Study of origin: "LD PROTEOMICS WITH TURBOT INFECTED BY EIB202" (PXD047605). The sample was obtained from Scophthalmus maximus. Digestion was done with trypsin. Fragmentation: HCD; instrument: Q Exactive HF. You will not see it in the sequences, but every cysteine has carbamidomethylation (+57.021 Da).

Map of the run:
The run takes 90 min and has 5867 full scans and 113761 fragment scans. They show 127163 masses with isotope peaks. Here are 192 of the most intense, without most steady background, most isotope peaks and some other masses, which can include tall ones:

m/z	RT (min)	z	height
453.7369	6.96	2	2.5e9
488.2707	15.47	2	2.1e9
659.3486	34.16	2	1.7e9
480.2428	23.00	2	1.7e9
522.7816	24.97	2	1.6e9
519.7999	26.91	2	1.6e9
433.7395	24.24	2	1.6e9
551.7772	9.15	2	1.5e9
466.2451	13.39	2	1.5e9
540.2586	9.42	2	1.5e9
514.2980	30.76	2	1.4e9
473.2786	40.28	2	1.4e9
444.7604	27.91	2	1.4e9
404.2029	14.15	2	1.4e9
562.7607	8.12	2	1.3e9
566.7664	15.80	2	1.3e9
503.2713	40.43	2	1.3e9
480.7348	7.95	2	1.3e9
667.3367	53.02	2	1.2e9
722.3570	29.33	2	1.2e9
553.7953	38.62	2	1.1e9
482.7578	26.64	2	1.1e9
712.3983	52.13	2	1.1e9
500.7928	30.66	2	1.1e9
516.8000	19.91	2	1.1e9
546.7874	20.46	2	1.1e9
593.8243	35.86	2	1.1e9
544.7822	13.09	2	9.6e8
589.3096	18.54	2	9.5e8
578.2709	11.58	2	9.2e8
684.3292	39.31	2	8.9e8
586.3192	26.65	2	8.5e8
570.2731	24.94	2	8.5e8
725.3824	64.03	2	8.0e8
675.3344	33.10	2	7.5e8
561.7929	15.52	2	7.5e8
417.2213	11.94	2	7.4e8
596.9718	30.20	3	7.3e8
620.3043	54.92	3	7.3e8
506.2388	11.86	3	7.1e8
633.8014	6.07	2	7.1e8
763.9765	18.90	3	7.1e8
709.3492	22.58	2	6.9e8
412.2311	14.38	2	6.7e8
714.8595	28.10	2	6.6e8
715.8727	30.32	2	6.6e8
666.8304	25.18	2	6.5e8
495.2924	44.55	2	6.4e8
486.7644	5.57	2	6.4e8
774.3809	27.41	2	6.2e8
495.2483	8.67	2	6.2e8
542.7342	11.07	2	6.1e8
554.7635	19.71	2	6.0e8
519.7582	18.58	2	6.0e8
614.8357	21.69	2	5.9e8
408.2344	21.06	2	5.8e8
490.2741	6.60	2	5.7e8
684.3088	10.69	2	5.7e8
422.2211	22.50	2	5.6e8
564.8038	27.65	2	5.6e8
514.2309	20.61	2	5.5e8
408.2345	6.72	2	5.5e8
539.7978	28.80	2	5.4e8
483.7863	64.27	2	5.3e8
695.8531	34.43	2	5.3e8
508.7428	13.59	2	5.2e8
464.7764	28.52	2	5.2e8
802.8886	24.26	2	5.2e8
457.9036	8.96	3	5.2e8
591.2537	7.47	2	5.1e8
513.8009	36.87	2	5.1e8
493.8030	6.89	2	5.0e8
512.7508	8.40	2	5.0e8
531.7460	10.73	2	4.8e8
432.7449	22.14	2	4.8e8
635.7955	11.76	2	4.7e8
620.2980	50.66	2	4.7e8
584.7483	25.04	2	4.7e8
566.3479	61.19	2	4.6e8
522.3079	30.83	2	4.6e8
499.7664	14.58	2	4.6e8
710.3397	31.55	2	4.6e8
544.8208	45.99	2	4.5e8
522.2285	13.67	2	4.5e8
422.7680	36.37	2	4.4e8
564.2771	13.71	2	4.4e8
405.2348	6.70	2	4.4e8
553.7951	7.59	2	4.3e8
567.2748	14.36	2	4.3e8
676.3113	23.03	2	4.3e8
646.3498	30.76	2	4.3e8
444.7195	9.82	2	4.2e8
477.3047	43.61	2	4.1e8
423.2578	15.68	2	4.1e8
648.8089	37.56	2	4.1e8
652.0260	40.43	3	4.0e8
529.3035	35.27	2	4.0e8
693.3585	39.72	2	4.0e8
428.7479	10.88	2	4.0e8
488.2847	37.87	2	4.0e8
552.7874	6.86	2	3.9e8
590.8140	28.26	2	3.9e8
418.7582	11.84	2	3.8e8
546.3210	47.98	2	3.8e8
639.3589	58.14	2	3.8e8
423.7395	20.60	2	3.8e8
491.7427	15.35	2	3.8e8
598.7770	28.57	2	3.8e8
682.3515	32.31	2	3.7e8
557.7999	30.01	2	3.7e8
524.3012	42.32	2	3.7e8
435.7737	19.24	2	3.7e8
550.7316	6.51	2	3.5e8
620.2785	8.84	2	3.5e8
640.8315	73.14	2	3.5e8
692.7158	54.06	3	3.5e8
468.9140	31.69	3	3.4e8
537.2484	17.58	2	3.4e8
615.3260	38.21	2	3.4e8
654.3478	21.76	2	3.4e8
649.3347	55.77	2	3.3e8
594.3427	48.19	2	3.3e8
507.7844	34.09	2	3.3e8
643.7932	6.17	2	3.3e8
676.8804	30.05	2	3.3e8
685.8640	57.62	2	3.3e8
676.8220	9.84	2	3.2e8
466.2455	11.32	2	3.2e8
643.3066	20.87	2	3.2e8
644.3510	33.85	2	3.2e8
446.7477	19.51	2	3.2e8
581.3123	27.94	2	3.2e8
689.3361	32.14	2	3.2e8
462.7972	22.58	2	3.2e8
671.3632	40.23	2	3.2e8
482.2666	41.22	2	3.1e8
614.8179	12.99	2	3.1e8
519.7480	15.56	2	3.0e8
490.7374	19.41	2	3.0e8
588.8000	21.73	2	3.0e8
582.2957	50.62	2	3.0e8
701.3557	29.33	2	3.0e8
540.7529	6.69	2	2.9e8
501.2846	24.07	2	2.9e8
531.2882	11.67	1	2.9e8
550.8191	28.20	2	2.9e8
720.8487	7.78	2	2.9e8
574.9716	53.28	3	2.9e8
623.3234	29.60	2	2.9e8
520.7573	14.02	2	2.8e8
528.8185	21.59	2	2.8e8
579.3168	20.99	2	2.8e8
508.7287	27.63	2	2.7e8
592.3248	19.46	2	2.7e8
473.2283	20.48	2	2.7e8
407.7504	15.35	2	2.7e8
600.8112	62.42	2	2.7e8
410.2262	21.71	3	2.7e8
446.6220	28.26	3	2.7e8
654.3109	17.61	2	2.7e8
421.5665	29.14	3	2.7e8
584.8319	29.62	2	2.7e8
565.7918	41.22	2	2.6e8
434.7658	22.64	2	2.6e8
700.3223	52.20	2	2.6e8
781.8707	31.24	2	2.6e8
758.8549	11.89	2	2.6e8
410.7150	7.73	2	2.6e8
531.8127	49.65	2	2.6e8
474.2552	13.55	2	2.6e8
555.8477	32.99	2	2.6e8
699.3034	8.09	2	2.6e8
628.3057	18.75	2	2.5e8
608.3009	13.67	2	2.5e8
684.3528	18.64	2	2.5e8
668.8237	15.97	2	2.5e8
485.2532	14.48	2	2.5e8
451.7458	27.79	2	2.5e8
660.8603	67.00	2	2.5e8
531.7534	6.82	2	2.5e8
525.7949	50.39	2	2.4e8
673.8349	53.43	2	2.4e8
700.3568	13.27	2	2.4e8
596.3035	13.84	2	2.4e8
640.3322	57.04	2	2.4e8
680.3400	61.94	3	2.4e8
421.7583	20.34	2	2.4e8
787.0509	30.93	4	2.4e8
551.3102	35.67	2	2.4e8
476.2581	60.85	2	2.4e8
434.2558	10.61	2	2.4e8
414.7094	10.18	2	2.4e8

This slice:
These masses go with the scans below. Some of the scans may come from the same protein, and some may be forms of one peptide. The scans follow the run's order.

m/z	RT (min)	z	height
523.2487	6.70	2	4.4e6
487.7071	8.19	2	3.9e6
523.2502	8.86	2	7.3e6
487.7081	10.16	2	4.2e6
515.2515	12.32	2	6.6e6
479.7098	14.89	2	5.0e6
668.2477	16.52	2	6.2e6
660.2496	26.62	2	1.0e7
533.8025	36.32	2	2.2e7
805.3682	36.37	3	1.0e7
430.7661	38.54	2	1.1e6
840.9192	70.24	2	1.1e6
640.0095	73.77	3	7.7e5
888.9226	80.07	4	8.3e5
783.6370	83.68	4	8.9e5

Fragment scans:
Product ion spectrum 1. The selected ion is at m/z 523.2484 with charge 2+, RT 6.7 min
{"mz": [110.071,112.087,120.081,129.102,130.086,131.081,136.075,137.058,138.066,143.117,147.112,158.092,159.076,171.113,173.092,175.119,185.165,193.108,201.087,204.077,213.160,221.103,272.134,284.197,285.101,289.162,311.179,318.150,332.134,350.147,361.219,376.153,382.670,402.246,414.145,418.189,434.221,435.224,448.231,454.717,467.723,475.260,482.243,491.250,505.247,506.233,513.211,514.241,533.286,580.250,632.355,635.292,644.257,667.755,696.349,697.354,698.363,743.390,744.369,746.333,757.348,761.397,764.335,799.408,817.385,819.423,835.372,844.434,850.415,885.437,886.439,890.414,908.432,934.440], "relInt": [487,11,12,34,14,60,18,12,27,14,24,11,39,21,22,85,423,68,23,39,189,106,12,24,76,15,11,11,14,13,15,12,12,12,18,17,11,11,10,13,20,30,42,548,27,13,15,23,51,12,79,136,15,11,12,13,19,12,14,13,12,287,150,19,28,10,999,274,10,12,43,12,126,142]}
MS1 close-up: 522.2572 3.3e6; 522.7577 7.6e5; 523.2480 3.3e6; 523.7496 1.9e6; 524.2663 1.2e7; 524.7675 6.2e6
Marked peaks:
mz,ion
491.250,p-CH4SO 2+
110.071,immonium H
761.397,y6
844.434,y7-CH4SO
908.432,y7
221.103,b2-CH4SO
175.119,y1
632.355,y5
285.101,b2
533.286,y4
514.241,p-H2O 2+
414.145,b3
513.211,b4
289.162,y2
644.257,b5
744.369,y6-NH3
454.717,y7 2+
350.147,b3-CH4SO
743.390,y6-H2O
402.246,y3
890.414,y7-H2O
376.153,internal M[Oxidation]EV
272.134,y2-NH3
112.087,immonium R-NH3
158.092,y1-NH3
Top hit: HM[Oxidation]EVMINR (confident)
Source protein: Sterol carrier protein 2 (scp2a, A0A8D3E4W8)

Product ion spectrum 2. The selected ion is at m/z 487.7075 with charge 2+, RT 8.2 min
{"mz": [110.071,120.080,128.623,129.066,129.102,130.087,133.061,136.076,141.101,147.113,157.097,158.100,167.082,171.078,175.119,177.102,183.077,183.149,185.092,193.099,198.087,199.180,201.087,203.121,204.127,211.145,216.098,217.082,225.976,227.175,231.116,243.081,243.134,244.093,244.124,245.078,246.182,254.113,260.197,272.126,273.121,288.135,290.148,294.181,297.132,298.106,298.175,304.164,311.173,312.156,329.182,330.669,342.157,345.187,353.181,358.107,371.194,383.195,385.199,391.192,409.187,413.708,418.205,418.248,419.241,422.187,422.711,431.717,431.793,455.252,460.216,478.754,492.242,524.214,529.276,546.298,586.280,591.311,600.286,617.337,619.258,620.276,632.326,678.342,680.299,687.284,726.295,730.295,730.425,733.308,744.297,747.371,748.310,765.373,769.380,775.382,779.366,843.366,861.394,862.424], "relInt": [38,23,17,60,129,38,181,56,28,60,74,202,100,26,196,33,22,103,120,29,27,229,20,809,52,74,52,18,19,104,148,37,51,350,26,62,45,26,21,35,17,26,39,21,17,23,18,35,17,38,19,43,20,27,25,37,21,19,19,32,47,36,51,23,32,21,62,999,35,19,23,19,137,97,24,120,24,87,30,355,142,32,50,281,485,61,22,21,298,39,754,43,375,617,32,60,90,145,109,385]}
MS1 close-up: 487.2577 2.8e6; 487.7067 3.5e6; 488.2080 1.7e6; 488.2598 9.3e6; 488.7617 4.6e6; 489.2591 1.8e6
Marked peaks:
mz,ion
203.121,a2
744.297,y6
680.299,y6-CH4SO
175.119,y1
231.116,b2
843.366,y7
524.214,y4
779.366,y7-CH4SO
136.076,immonium Y
409.187,y3
345.187,y3-CH4SO
288.135,b3
460.216,y4-CH4SO
726.295,y6-H2O
422.187,y7 2+
Top hit: MVGYDM[Oxidation]SR (confident)
Source protein: Sterol carrier protein 2 (scp2a, A0A8D3E4W8)
Another precursor seems to contribute: IPSSVTTDR/2 at m/z 488.26, with b2 211.145, y2 290.148, b3 298.175, y3 391.192, y4 492.242, y5 591.311, y6 678.342, y7 765.373, y8 862.424

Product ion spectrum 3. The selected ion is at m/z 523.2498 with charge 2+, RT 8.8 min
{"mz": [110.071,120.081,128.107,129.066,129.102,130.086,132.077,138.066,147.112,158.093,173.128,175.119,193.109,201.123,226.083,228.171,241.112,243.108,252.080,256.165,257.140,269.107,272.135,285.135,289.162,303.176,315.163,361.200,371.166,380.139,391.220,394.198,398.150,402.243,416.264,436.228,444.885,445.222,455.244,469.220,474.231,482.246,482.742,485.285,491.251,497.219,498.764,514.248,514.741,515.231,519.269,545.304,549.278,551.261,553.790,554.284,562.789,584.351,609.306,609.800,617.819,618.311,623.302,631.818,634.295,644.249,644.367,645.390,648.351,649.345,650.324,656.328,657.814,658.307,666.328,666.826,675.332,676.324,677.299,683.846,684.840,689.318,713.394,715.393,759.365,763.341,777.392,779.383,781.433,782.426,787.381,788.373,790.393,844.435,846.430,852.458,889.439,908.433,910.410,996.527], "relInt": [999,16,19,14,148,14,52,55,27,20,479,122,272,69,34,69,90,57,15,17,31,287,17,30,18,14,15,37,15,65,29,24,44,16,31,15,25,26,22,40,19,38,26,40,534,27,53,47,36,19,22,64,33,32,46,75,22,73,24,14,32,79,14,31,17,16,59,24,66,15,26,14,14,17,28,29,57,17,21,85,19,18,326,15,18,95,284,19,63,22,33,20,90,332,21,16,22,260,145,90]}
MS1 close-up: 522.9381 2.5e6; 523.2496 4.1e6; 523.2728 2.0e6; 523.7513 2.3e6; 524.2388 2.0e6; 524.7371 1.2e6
The same precursor as scan 1, but 2 min later. A modification may sit on another residue here, which would move the fragments between the two sites. The peaks in common include scan 1's b5, y1, y2, y3 and y7.
Marked peaks:
mz,ion
110.071,immonium H
491.251,p-CH4SO 2+
844.435,y7-CH4SO
713.394,y6-CH4SO
269.107,b2
777.392,y6
908.433,y7
175.119,y1
241.112,a2
584.351,y5-CH4SO
648.351,y5
380.139,b3-H2O
514.248,p-H2O 2+
398.150,b3
485.285,y4-CH4SO
469.220,a4
514.741,p-NH3 2+
549.278,y4
497.219,b4
158.093,y1-NH3
289.162,y2
272.135,y2-NH3
402.243,y3
644.249,b5
Top hit: HMEVM[Oxidation]INR (confident)
Source protein: Sterol carrier protein 2 (scp2a, A0A8D3E4W8)
Another precursor seems to contribute: SINQQSGAHVELQR/3 at m/z 522.94, with b2 201.123, y2 303.176, y3 416.264, y4 545.304, y6 781.433, y9 996.527

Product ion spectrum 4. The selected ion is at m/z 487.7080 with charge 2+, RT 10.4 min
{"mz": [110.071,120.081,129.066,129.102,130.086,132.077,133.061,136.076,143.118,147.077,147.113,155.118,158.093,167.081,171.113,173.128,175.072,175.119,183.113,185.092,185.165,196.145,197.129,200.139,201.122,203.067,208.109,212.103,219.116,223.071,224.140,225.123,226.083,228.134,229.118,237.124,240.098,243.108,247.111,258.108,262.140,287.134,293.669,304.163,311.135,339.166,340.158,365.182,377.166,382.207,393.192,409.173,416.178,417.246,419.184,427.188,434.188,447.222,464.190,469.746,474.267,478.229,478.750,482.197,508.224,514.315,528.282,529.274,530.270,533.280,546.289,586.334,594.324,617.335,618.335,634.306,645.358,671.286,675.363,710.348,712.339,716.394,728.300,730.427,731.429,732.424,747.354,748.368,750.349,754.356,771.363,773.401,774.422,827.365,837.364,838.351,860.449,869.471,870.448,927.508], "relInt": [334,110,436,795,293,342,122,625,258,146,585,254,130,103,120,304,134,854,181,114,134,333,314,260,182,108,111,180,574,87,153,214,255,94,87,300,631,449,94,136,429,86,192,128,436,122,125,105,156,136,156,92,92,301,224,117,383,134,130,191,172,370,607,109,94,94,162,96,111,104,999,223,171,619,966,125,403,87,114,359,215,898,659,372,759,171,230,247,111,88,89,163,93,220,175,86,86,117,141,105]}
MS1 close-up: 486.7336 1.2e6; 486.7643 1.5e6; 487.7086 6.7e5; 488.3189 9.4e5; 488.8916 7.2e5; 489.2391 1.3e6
Marked peaks:
mz,ion
175.119,y1
728.300,y6
136.076,immonium Y
219.116,a2
827.365,y7
183.113,b2-CH4SO
393.192,y3
158.093,y1-NH3
247.111,b2
508.224,y4
671.286,y5
Top hit: M[Oxidation]VGYDMSR (probable)
Source protein: Sterol carrier protein 2 (scp2a, A0A8D3E4W8)

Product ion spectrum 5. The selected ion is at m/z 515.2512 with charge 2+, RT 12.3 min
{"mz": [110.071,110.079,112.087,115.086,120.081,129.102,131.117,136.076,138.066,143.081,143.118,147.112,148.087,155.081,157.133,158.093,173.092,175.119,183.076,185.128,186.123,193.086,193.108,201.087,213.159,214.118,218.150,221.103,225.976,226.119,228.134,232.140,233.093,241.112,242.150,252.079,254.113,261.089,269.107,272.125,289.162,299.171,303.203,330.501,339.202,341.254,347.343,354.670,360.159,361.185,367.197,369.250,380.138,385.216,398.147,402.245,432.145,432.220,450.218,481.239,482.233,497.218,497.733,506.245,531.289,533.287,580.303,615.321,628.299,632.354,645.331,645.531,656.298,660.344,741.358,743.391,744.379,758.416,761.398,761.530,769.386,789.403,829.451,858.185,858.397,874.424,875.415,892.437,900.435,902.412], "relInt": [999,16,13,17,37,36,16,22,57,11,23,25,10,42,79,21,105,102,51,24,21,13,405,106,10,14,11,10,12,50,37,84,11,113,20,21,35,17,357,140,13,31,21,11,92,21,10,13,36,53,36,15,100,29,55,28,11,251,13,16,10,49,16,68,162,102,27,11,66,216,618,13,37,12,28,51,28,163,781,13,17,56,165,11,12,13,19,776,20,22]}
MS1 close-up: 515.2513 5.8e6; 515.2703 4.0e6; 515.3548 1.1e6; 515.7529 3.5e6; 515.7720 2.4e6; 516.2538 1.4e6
Against scan 1, the neutral mass is about 15.99 Da lighter. The peaks in common include scan 1's y1, y2, y3, y4, y5 and y6. Shifted by that mass: scan 1's b2 to 269.107, b3 to 398.147, b4 to 497.218, y7 to 892.437.
Marked peaks:
mz,ion
110.071,immonium H
761.398,y6
892.437,y7
269.107,b2
632.354,y5
241.112,a2
533.287,y4
175.119,y1
380.138,b3-H2O
506.245,p-H2O 2+
398.147,b3
743.391,y6-H2O
497.218,b4
228.134,internal IN
360.159,internal MEV
385.216,y3-NH3
402.245,y3
158.093,y1-NH3
875.415,y7-NH3
261.089,internal ME
874.424,y7-H2O
112.087,immonium R-NH3
289.162,y2
Top hit: HMEVMINR (confident)
Source protein: Sterol carrier protein 2 (scp2a, A0A8D3E4W8)
Another precursor seems to contribute: EAAINVAEGR/2 at m/z 515.27, with b2 201.087, y2 232.140, b3 272.125, y3 361.185, y4 432.220, y5 531.289, y6 645.331, y7 758.416, y8 829.451

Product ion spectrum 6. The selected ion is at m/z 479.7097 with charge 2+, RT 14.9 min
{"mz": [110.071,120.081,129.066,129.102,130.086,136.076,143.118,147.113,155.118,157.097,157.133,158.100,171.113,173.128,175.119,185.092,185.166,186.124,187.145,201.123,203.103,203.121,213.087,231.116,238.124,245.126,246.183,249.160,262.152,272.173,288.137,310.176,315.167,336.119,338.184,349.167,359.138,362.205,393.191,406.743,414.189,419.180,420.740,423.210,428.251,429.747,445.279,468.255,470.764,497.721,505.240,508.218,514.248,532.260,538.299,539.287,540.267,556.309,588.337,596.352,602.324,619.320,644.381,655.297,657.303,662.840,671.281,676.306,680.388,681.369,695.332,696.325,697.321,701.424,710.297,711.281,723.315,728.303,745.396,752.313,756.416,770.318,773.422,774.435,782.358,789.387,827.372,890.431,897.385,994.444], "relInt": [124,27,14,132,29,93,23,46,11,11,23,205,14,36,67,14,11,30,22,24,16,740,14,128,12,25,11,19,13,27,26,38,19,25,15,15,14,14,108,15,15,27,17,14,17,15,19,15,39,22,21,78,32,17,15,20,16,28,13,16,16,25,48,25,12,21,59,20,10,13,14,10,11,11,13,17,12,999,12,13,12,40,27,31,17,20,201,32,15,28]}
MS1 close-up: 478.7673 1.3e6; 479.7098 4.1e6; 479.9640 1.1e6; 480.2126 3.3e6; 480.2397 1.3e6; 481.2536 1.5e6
Relative to scan 2, the neutral mass is about 16.00 Da lighter. Recurring here: that scan's b2, b3 and y1. Moved by the same mass, divided by the ion's charge: scan 2's y3 to 393.191, y4 to 508.218, y6 to 728.303, y7 to 827.372, y7 2+ to 414.189.
Marked peaks:
mz,ion
728.303,y6
203.121,a2
827.372,y7
129.102,internal VG-CO
231.116,b2
393.191,y3
136.076,immonium Y
508.218,y4
175.119,y1
671.281,y5
288.137,b3
245.126,y2-NH3
336.119,internal GYD
711.281,y6-NH3
414.189,y7 2+
262.152,y2
710.297,y6-H2O
157.097,internal VG
Top hit: MVGYDMSR (confident)
Source protein: Sterol carrier protein 2 (scp2a, A0A8D3E4W8)
Another precursor seems to contribute: KALDQLDDTEYK/3 at m/z 480.24, with y1 147.113, y2 310.176, b4 428.251, y4 540.267, b5 556.309, y5 655.297, y6 770.318

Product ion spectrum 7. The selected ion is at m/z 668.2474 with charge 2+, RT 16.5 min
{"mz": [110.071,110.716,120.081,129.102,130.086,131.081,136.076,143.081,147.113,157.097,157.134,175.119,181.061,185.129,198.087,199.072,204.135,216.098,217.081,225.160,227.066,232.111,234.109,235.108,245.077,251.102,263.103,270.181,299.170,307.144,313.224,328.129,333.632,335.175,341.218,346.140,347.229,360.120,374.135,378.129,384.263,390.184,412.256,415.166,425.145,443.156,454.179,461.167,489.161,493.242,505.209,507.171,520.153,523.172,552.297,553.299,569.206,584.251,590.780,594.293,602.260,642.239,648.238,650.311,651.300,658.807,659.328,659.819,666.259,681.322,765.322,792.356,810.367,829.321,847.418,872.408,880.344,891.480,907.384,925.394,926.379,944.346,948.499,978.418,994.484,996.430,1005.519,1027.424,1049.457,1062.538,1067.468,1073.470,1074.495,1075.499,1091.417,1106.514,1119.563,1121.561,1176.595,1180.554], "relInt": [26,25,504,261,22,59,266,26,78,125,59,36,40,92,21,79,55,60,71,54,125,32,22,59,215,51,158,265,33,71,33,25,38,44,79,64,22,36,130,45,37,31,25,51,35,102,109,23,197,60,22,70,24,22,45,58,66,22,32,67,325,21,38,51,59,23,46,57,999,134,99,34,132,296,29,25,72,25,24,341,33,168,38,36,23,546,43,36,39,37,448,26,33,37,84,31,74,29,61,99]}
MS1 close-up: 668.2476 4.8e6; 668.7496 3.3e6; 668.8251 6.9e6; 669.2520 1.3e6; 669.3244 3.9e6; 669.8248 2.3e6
Marked peaks:
mz,ion
666.259,y5
120.081,immonium F
602.260,y5-CH4SO
829.321,y6
136.076,immonium Y
129.102,y1-H2O
245.077,b2
489.161,b4-H2O
944.346,y7
374.135,b3-H2O
227.066,b2-H2O
454.179,y3
765.322,y6-CH4SO
1091.417,y8
147.113,y1
880.344,y7-CH4SO
307.144,y2
217.081,a2
507.171,b4
569.206,y4
415.166,y6 2+
378.129,internal DFD
333.632,y5 2+
360.120,internal PDM[Oxidation]
1027.424,y8-CH4SO
520.153,internal PDM[Oxidation]C
130.086,y1-NH3
505.209,y4-CH4SO
Top hit: EDFDYPDM[Oxidation]CK (confident)
Source protein: Sterol carrier protein 2 (scp2a, A0A8D3E4W8)
Another precursor seems to contribute: GVLAADESTGTMGK/2 at m/z 668.82, with b2 157.097, y2 204.135, b3 270.181, y3 335.175, b4 341.218, b5 412.256, y5 493.242, y6 594.293, y7 681.322, y8 810.367, y9 925.394, y10 996.430, y11 1067.468, y12 1180.554

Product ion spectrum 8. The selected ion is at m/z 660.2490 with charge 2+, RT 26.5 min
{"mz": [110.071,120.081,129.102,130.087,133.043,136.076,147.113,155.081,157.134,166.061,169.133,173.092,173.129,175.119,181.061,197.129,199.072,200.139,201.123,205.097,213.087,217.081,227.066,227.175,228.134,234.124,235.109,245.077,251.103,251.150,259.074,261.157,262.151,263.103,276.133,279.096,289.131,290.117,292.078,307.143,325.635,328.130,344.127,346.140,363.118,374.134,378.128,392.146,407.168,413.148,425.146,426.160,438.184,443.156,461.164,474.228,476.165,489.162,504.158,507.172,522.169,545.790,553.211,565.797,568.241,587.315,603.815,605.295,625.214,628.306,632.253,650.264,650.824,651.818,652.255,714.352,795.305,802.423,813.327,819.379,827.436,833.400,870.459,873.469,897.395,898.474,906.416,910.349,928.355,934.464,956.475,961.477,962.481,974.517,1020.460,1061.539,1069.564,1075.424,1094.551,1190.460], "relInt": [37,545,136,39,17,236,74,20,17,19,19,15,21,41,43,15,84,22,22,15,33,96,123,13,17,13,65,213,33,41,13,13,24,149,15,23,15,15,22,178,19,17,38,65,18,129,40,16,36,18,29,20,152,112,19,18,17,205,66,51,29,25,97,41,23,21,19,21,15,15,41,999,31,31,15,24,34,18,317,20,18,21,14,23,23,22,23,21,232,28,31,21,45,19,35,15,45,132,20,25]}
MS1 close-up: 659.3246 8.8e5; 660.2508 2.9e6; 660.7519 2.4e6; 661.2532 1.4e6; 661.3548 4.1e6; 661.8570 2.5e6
Against scan 7, the neutral mass is about 16.00 Da lighter. Recurring here: scan 7's b2, b4, y1 and y2. Shifted by that mass, divided by the ion's charge: that scan's y3 to 438.184, y4 to 553.211, y5 to 650.264, y5 2+ to 325.635, y6 to 813.327.
Marked peaks:
mz,ion
650.264,y5
120.081,immonium F
813.327,y6
136.076,immonium Y
928.355,y7
245.077,b2
489.162,b4-H2O
307.143,y2
438.184,y3
263.103,internal DF
129.102,y1-H2O
1075.424,y8
374.134,b3-H2O
227.066,b2-H2O
553.211,y4
217.081,a2
147.113,y1
504.158,internal PDMC
235.109,internal DF-CO
507.172,b4
632.253,y5-H2O
378.128,internal DFD
130.087,y1-NH3
344.127,internal PDM
407.168,y6 2+
251.103,internal DY-CO
213.087,internal PD
1190.460,y9
279.096,internal DY
292.078,internal MC
910.349,y7-H2O
325.635,y5 2+
133.043,immonium C(cam)
392.146,b3
290.117,y2-NH3
289.131,y2-H2O
Top hit: EDFDYPDMCK (confident)
Source protein: Sterol carrier protein 2 (scp2a, A0A8D3E4W8)
Another precursor seems to contribute: IHIELPNEQAR/2 at m/z 660.36, with y1 175.119, b2 251.150, y6 714.352, y7 827.436, y8 956.475, y9 1069.564

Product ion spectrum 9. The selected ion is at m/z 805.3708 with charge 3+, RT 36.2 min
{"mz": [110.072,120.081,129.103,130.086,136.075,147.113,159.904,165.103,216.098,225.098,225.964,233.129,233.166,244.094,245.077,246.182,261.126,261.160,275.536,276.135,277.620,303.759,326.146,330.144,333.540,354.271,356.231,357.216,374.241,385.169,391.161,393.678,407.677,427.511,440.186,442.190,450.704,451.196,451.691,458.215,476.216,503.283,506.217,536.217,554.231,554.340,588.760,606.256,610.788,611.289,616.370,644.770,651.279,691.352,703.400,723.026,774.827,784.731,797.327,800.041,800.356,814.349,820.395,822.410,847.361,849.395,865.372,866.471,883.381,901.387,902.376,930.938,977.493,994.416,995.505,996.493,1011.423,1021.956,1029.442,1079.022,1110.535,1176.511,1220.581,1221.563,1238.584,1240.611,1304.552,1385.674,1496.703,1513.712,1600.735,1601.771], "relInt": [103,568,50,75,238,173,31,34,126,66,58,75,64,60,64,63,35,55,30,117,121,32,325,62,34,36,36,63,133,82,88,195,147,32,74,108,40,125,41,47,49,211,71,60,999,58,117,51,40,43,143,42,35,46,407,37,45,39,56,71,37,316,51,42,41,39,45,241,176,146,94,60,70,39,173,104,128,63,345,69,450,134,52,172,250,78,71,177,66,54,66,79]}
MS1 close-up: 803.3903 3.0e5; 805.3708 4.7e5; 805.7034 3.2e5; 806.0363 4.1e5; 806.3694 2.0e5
Marked peaks:
mz,ion
554.231,b5
120.081,immonium F
1110.535,y9
703.400,y6
1029.442,b9
326.146,b3
814.349,b7
1238.584,y10
866.471,y7
136.075,immonium Y
503.283,y4
1385.674,y11
883.381,b8-H2O
147.113,y1
995.505,y8
1221.563,y10-NH3
407.677,b7 2+
901.387,b8
616.370,y5
1176.511,b10
374.241,y3
1011.423,b9-H2O
216.098,internal TN
451.196,b8 2+
277.620,b5 2+
588.760,b10 2+
276.135,internal QF
442.190,b8-H2O 2+
110.072,immonium H
391.161,internal FQD
233.129,internal PY-CO
130.086,y1-NH3
440.186,b4
506.217,b9-H2O 2+
1304.552,b11
977.493,y8-H2O
225.098,b2
1600.735,y13
1496.703,y12-NH3
245.077,internal DE
357.216,y3-NH3
246.182,y2
330.144,internal TNN
536.217,b5-H2O
244.094,internal QD
930.938,y15 2+
797.327,b7-NH3
1513.712,y12
1220.581,y10-H2O
129.103,y1-H2O
476.216,internal PYSQ
774.827,b13 2+
611.289,y10-NH3 2+
847.361,b14-H2O 2+
610.788,y10-H2O 2+
356.231,y3-H2O
261.126,internal PY
651.279,b6
Top hit: HSTNNPYSQFQDEYSLEQVK (confident)
Source protein: Sterol carrier protein 2 (scp2a, A0A8D3E4W8)

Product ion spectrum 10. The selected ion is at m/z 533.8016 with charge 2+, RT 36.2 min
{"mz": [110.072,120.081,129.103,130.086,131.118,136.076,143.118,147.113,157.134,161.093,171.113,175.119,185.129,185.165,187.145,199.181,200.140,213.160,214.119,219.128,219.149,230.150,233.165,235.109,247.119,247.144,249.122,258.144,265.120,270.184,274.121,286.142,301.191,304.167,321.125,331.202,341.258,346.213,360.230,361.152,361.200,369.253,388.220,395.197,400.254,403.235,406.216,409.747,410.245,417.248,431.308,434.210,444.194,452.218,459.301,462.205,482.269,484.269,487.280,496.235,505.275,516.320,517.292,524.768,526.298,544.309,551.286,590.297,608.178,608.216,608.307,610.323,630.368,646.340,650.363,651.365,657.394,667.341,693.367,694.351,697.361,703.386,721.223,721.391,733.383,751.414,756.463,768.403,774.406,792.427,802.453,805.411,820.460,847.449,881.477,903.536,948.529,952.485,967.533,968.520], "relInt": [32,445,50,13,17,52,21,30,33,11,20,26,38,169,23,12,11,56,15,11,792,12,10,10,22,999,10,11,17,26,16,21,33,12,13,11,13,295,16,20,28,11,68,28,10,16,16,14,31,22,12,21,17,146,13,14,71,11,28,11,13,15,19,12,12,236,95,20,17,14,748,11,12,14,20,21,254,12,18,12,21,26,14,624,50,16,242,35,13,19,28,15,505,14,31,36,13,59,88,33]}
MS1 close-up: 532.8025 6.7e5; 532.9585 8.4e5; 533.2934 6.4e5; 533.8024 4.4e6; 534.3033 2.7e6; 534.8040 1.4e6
Marked peaks:
mz,ion
247.144,b2
219.149,a2
608.307,y6
721.391,y7
820.460,y8
120.081,immonium F
346.213,b3
657.394,y7-CH4SO
756.463,y8-CH4SO
544.309,y6-CH4SO
185.165,internal VI-CO
452.218,y4
551.286,y5
967.533,y9
388.220,y4-CH4SO
213.160,internal VI
129.103,y1-H2O
903.536,y9-CH4SO
147.113,y1
361.200,y7 2+
395.197,y3
802.453,y8-H2O
703.386,y7-H2O
270.184,internal VIG
417.248,internal FVIG
434.210,y4-H2O
143.118,internal IG-CO
361.152,internal GVGM[Oxidation]
171.113,internal IG
590.297,y6-H2O
360.230,internal FVI
214.119,internal GVG
516.320,b5
459.301,b4
130.086,y1-NH3
230.150,y2-H2O
484.269,y9 2+
369.253,internal VIGV
Top hit: VFVIGVGM[Oxidation]TK (confident)
Source protein: Sterol carrier protein 2 (scp2a, A0A8D3E4W8)

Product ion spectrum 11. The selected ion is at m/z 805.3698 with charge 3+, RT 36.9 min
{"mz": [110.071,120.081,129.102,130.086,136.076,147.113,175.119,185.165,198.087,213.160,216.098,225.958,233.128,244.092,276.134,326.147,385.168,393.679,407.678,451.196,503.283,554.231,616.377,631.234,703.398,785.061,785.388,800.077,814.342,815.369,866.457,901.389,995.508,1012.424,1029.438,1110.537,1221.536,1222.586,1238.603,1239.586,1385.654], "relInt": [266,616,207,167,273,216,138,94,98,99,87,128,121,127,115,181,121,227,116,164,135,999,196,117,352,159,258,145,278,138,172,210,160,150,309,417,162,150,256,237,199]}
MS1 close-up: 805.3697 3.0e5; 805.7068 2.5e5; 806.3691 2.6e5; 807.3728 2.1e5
The same precursor as scan 9. The peaks in common include scan 9's y4, y5, y6, y7, y8, y9, y10 and y11.
Marked peaks:
mz,ion
554.231,b5
120.081,immonium F
1110.537,y9
703.398,y6
1029.438,b9
814.342,b7
136.076,immonium Y
110.071,immonium H
1238.603,y10
147.113,y1
901.389,b8
129.102,y1-H2O
1385.654,y11
616.377,y5
326.147,b3
866.457,y7
130.086,y1-NH3
451.196,b8 2+
995.508,y8
1012.424,b9-NH3
503.283,y4
244.092,internal QD
407.678,b7 2+
276.134,internal QF
198.087,internal TN-H2O
216.098,internal TN
Top hit: HSTNNPYSQFQDEYSLEQVK (confident)
Source protein: Sterol carrier protein 2 (scp2a, A0A8D3E4W8)

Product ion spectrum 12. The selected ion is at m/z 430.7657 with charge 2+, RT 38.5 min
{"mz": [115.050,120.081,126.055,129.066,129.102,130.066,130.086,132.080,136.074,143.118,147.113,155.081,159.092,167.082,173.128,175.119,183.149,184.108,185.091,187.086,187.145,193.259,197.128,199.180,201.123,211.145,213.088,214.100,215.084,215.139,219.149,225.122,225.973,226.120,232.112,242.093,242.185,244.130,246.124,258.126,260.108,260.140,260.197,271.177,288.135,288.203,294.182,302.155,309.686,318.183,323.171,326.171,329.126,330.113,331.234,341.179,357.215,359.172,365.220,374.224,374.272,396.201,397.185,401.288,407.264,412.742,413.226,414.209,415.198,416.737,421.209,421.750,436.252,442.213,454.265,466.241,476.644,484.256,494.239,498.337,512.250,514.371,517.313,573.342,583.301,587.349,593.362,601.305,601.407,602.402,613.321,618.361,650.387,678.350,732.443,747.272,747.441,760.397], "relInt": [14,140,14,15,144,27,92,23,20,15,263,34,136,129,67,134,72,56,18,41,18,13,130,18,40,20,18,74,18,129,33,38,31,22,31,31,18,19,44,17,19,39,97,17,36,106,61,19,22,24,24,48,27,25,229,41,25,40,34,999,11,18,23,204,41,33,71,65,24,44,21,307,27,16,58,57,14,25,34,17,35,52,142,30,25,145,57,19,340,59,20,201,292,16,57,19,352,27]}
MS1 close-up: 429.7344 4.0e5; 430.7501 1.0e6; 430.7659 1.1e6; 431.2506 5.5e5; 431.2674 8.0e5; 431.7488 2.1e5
Marked peaks:
mz,ion
374.224,y7 2+
747.441,y7
650.387,y6
147.113,y1
129.102,y1-H2O
120.081,immonium F
130.086,y1-NH3
183.149,a2
294.182,y2
454.265,b5
593.362,y5
341.179,internal PGSV
407.264,y3
365.220,y7-H2O 2+
436.252,b5-H2O
357.215,internal GSVL
226.120,internal GSV-H2O
211.145,b2
244.130,internal GSV
Top hit: LPGSVLFK (probable)
Source protein: deoxyribonuclease II (SMAX5B_022639, A0A2U9C2M4)

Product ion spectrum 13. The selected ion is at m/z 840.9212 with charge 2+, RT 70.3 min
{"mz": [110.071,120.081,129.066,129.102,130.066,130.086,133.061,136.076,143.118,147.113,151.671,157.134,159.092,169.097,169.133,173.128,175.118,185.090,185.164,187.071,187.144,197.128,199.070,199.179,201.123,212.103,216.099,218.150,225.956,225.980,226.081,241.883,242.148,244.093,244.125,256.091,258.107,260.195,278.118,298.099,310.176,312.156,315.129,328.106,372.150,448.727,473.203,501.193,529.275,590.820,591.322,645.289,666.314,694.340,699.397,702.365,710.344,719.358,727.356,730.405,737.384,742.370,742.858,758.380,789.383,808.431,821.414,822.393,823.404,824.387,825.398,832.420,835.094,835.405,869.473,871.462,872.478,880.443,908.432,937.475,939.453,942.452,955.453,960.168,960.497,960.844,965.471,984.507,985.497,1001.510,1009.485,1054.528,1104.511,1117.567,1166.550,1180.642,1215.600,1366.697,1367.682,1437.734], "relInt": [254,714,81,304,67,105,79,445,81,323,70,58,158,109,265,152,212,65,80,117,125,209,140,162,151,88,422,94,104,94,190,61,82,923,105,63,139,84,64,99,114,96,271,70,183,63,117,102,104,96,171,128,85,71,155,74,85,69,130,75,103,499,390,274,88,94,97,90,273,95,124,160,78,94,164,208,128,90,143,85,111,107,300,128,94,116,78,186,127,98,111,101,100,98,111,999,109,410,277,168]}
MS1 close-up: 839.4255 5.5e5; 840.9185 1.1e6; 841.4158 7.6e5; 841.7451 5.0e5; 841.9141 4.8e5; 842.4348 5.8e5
Marked peaks:
mz,ion
1180.642,y9
244.093,b2
120.081,immonium F
136.076,immonium Y
216.099,a2
1366.697,y11
147.113,y1
129.102,y1-H2O
758.380,internal PVDWFI
315.129,b3
226.081,b2-H2O
984.507,y7
372.150,b4
1437.734,y12
832.420,p-NH3 2+
159.092,immonium W
258.107,internal EAG
310.176,y2
130.086,y1-NH3
501.193,b5
298.099,b3-NH3
312.156,internal PVD
590.820,y9 2+
Top hit: NEAGEPVDWFIIYK (confident)
Source protein: deoxyribonuclease II (SMAX5B_022639, A0A2U9C2M4)

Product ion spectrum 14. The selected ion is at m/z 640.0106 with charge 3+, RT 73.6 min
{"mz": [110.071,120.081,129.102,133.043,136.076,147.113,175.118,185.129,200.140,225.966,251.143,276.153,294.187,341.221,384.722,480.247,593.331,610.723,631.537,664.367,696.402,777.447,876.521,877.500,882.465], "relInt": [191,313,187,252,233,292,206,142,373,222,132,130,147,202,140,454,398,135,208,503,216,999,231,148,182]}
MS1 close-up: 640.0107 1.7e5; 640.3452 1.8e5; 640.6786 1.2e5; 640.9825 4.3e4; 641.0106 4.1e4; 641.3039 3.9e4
Marked peaks:
mz,ion
777.447,y7
664.367,y6
480.247,y4
593.331,y5
120.081,immonium F
147.113,y1
133.043,immonium C(cam)
876.521,y8
696.402,b7
341.221,b3
129.102,y1-H2O
882.465,b9
185.129,internal LA
276.153,y2
Top hit: QLVQGGLADCVLALGFEK (confident)
Source protein: Sterol carrier protein 2 (scp2a, A0A8D3E4W8)

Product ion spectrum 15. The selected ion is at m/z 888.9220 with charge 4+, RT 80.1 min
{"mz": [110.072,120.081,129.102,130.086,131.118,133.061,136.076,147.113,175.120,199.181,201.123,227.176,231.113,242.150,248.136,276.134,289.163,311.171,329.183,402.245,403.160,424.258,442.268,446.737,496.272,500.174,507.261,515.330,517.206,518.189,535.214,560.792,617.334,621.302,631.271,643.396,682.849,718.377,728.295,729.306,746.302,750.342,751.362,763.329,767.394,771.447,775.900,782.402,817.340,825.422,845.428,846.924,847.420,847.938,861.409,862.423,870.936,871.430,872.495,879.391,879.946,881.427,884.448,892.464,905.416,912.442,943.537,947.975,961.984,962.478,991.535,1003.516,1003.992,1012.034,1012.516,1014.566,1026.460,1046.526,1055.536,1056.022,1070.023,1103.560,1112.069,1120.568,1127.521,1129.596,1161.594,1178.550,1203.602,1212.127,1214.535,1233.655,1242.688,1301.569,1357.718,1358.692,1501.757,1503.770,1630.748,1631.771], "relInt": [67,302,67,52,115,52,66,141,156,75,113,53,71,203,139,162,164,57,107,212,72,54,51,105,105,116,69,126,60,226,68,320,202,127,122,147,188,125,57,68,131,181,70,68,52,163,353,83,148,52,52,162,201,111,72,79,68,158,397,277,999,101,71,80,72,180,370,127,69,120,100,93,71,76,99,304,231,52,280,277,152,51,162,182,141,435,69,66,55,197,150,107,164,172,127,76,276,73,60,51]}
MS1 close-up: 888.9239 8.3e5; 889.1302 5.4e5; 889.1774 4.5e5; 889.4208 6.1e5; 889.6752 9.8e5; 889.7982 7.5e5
Marked peaks:
mz,ion
560.792,b10 2+
120.081,immonium F
879.391,y7
1026.460,y8
617.334,b11 2+
847.420,b15 2+ isotope
682.849,b12 2+
1120.568,b10
750.342,y6
912.442,b16 2+
1301.569,y11
846.924,b15 2+
1070.023,b19 2+
1214.535,y10
147.113,y1
1127.521,y9
621.302,y5
718.377,b13 2+
962.478,b17 2+ isotope
1233.655,b11
446.737,b8 2+
496.272,b9 2+
991.535,b9
1012.516,b18 2+
782.402,b14 2+
892.464,b8
1003.992,b18-NH3 2+
751.362,b20 3+
961.984,b17 2+
507.261,y4
110.072,immonium H
129.102,y1-H2O
1630.748,y14
130.086,y1-NH3
1103.560,b10-NH3
Top hit: KHALENQAVEIMAQEMVTDLSSTFEENSCIK (confident)
Source protein: Sterol carrier protein 2 (scp2a, A0A8D3E4W8)

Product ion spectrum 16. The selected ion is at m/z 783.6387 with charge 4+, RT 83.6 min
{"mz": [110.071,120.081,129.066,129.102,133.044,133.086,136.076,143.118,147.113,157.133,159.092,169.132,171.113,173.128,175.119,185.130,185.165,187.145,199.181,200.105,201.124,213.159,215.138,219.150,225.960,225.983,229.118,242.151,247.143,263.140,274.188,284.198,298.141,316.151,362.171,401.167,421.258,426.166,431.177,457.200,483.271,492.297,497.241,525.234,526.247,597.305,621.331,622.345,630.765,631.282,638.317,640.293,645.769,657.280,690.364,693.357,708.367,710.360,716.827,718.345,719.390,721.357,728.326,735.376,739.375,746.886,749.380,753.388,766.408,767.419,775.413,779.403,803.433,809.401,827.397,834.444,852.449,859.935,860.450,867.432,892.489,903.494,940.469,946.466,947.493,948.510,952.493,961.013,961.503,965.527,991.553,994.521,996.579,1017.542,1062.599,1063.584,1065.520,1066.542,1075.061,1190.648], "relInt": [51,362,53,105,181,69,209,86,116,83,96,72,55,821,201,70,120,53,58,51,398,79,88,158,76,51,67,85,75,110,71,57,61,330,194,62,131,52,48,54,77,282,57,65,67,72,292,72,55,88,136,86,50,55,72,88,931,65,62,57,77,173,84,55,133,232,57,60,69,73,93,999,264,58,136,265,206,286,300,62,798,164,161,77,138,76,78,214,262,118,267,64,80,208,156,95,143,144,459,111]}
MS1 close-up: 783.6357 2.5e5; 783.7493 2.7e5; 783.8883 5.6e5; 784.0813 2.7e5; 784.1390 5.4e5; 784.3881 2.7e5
Marked peaks:
mz,ion
779.403,y7
708.367,y6
892.489,y8
120.081,immonium F
621.331,y5
859.935,y18 2+
492.297,y4
991.553,y9
834.444,b7-H2O
136.076,immonium Y
852.449,b7
175.119,y1
362.171,b3
133.044,immonium C(cam)
721.357,b6-H2O
219.150,a2
1062.599,y10
638.317,b5
739.375,b6
421.258,y3
185.165,internal VL-CO
965.527,b8
1190.648,y12
215.138,internal LT
143.118,internal AV-CO
242.151,internal LQ
157.133,internal LA-CO
213.159,internal VL
247.143,b2
690.364,y6-H2O
622.345,y13-H2O 2+
274.188,y2
185.130,internal LA
525.234,b4
401.167,internal PTSD
497.241,a4
284.198,internal AVL
171.113,internal AV
187.145,internal LT-CO
129.066,internal GA
426.166,internal FDY
Top hit: VFDYLTLLQCCPTSDGAGAAVLASEAFVR (confident)
Source protein: Sterol carrier protein 2 (scp2a, A0A8D3E4W8)

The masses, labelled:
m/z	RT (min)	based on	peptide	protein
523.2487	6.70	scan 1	HM[Oxidation]EVMINR	scp2a
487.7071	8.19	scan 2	MVGYDM[Oxidation]SR	scp2a
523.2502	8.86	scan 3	HMEVM[Oxidation]INR	scp2a
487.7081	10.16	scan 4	M[Oxidation]VGYDMSR	scp2a
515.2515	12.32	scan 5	HMEVMINR	scp2a
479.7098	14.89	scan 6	MVGYDMSR	scp2a
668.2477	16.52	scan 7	EDFDYPDM[Oxidation]CK	scp2a
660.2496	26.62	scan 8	EDFDYPDMCK	scp2a
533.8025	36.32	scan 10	VFVIGVGM[Oxidation]TK	scp2a
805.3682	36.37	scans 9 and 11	HSTNNPYSQFQDEYSLEQVK	scp2a
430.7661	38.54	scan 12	LPGSVLFK	deoxyribonuclease II (A0A2U9C2M4)
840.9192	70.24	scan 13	NEAGEPVDWFIIYK	deoxyribonuclease II (A0A2U9C2M4)
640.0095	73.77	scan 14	QLVQGGLADCVLALGFEK	scp2a
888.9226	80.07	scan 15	KHALENQAVEIMAQEMVTDLSSTFEENSCIK	scp2a
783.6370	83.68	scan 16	VFDYLTLLQCCPTSDGAGAAVLASEAFVR	scp2a

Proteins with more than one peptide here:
- Scans 1, 2, 3, 4, 5, 6, 7, 8, 9, 10, 11, 14, 15 and 16: 8 peptides of Sterol carrier protein 2 (scp2a, A0A8D3E4W8). These scans cover residues 63-72, 80-89, 155-172, 192-199, 240-259 and 264-331 of its 637 residues.
- Scans 12 and 13: 2 peptides of deoxyribonuclease II (SMAX5B_022639, A0A2U9C2M4). These scans cover residues 29-42 and 286-293 of its 674 residues.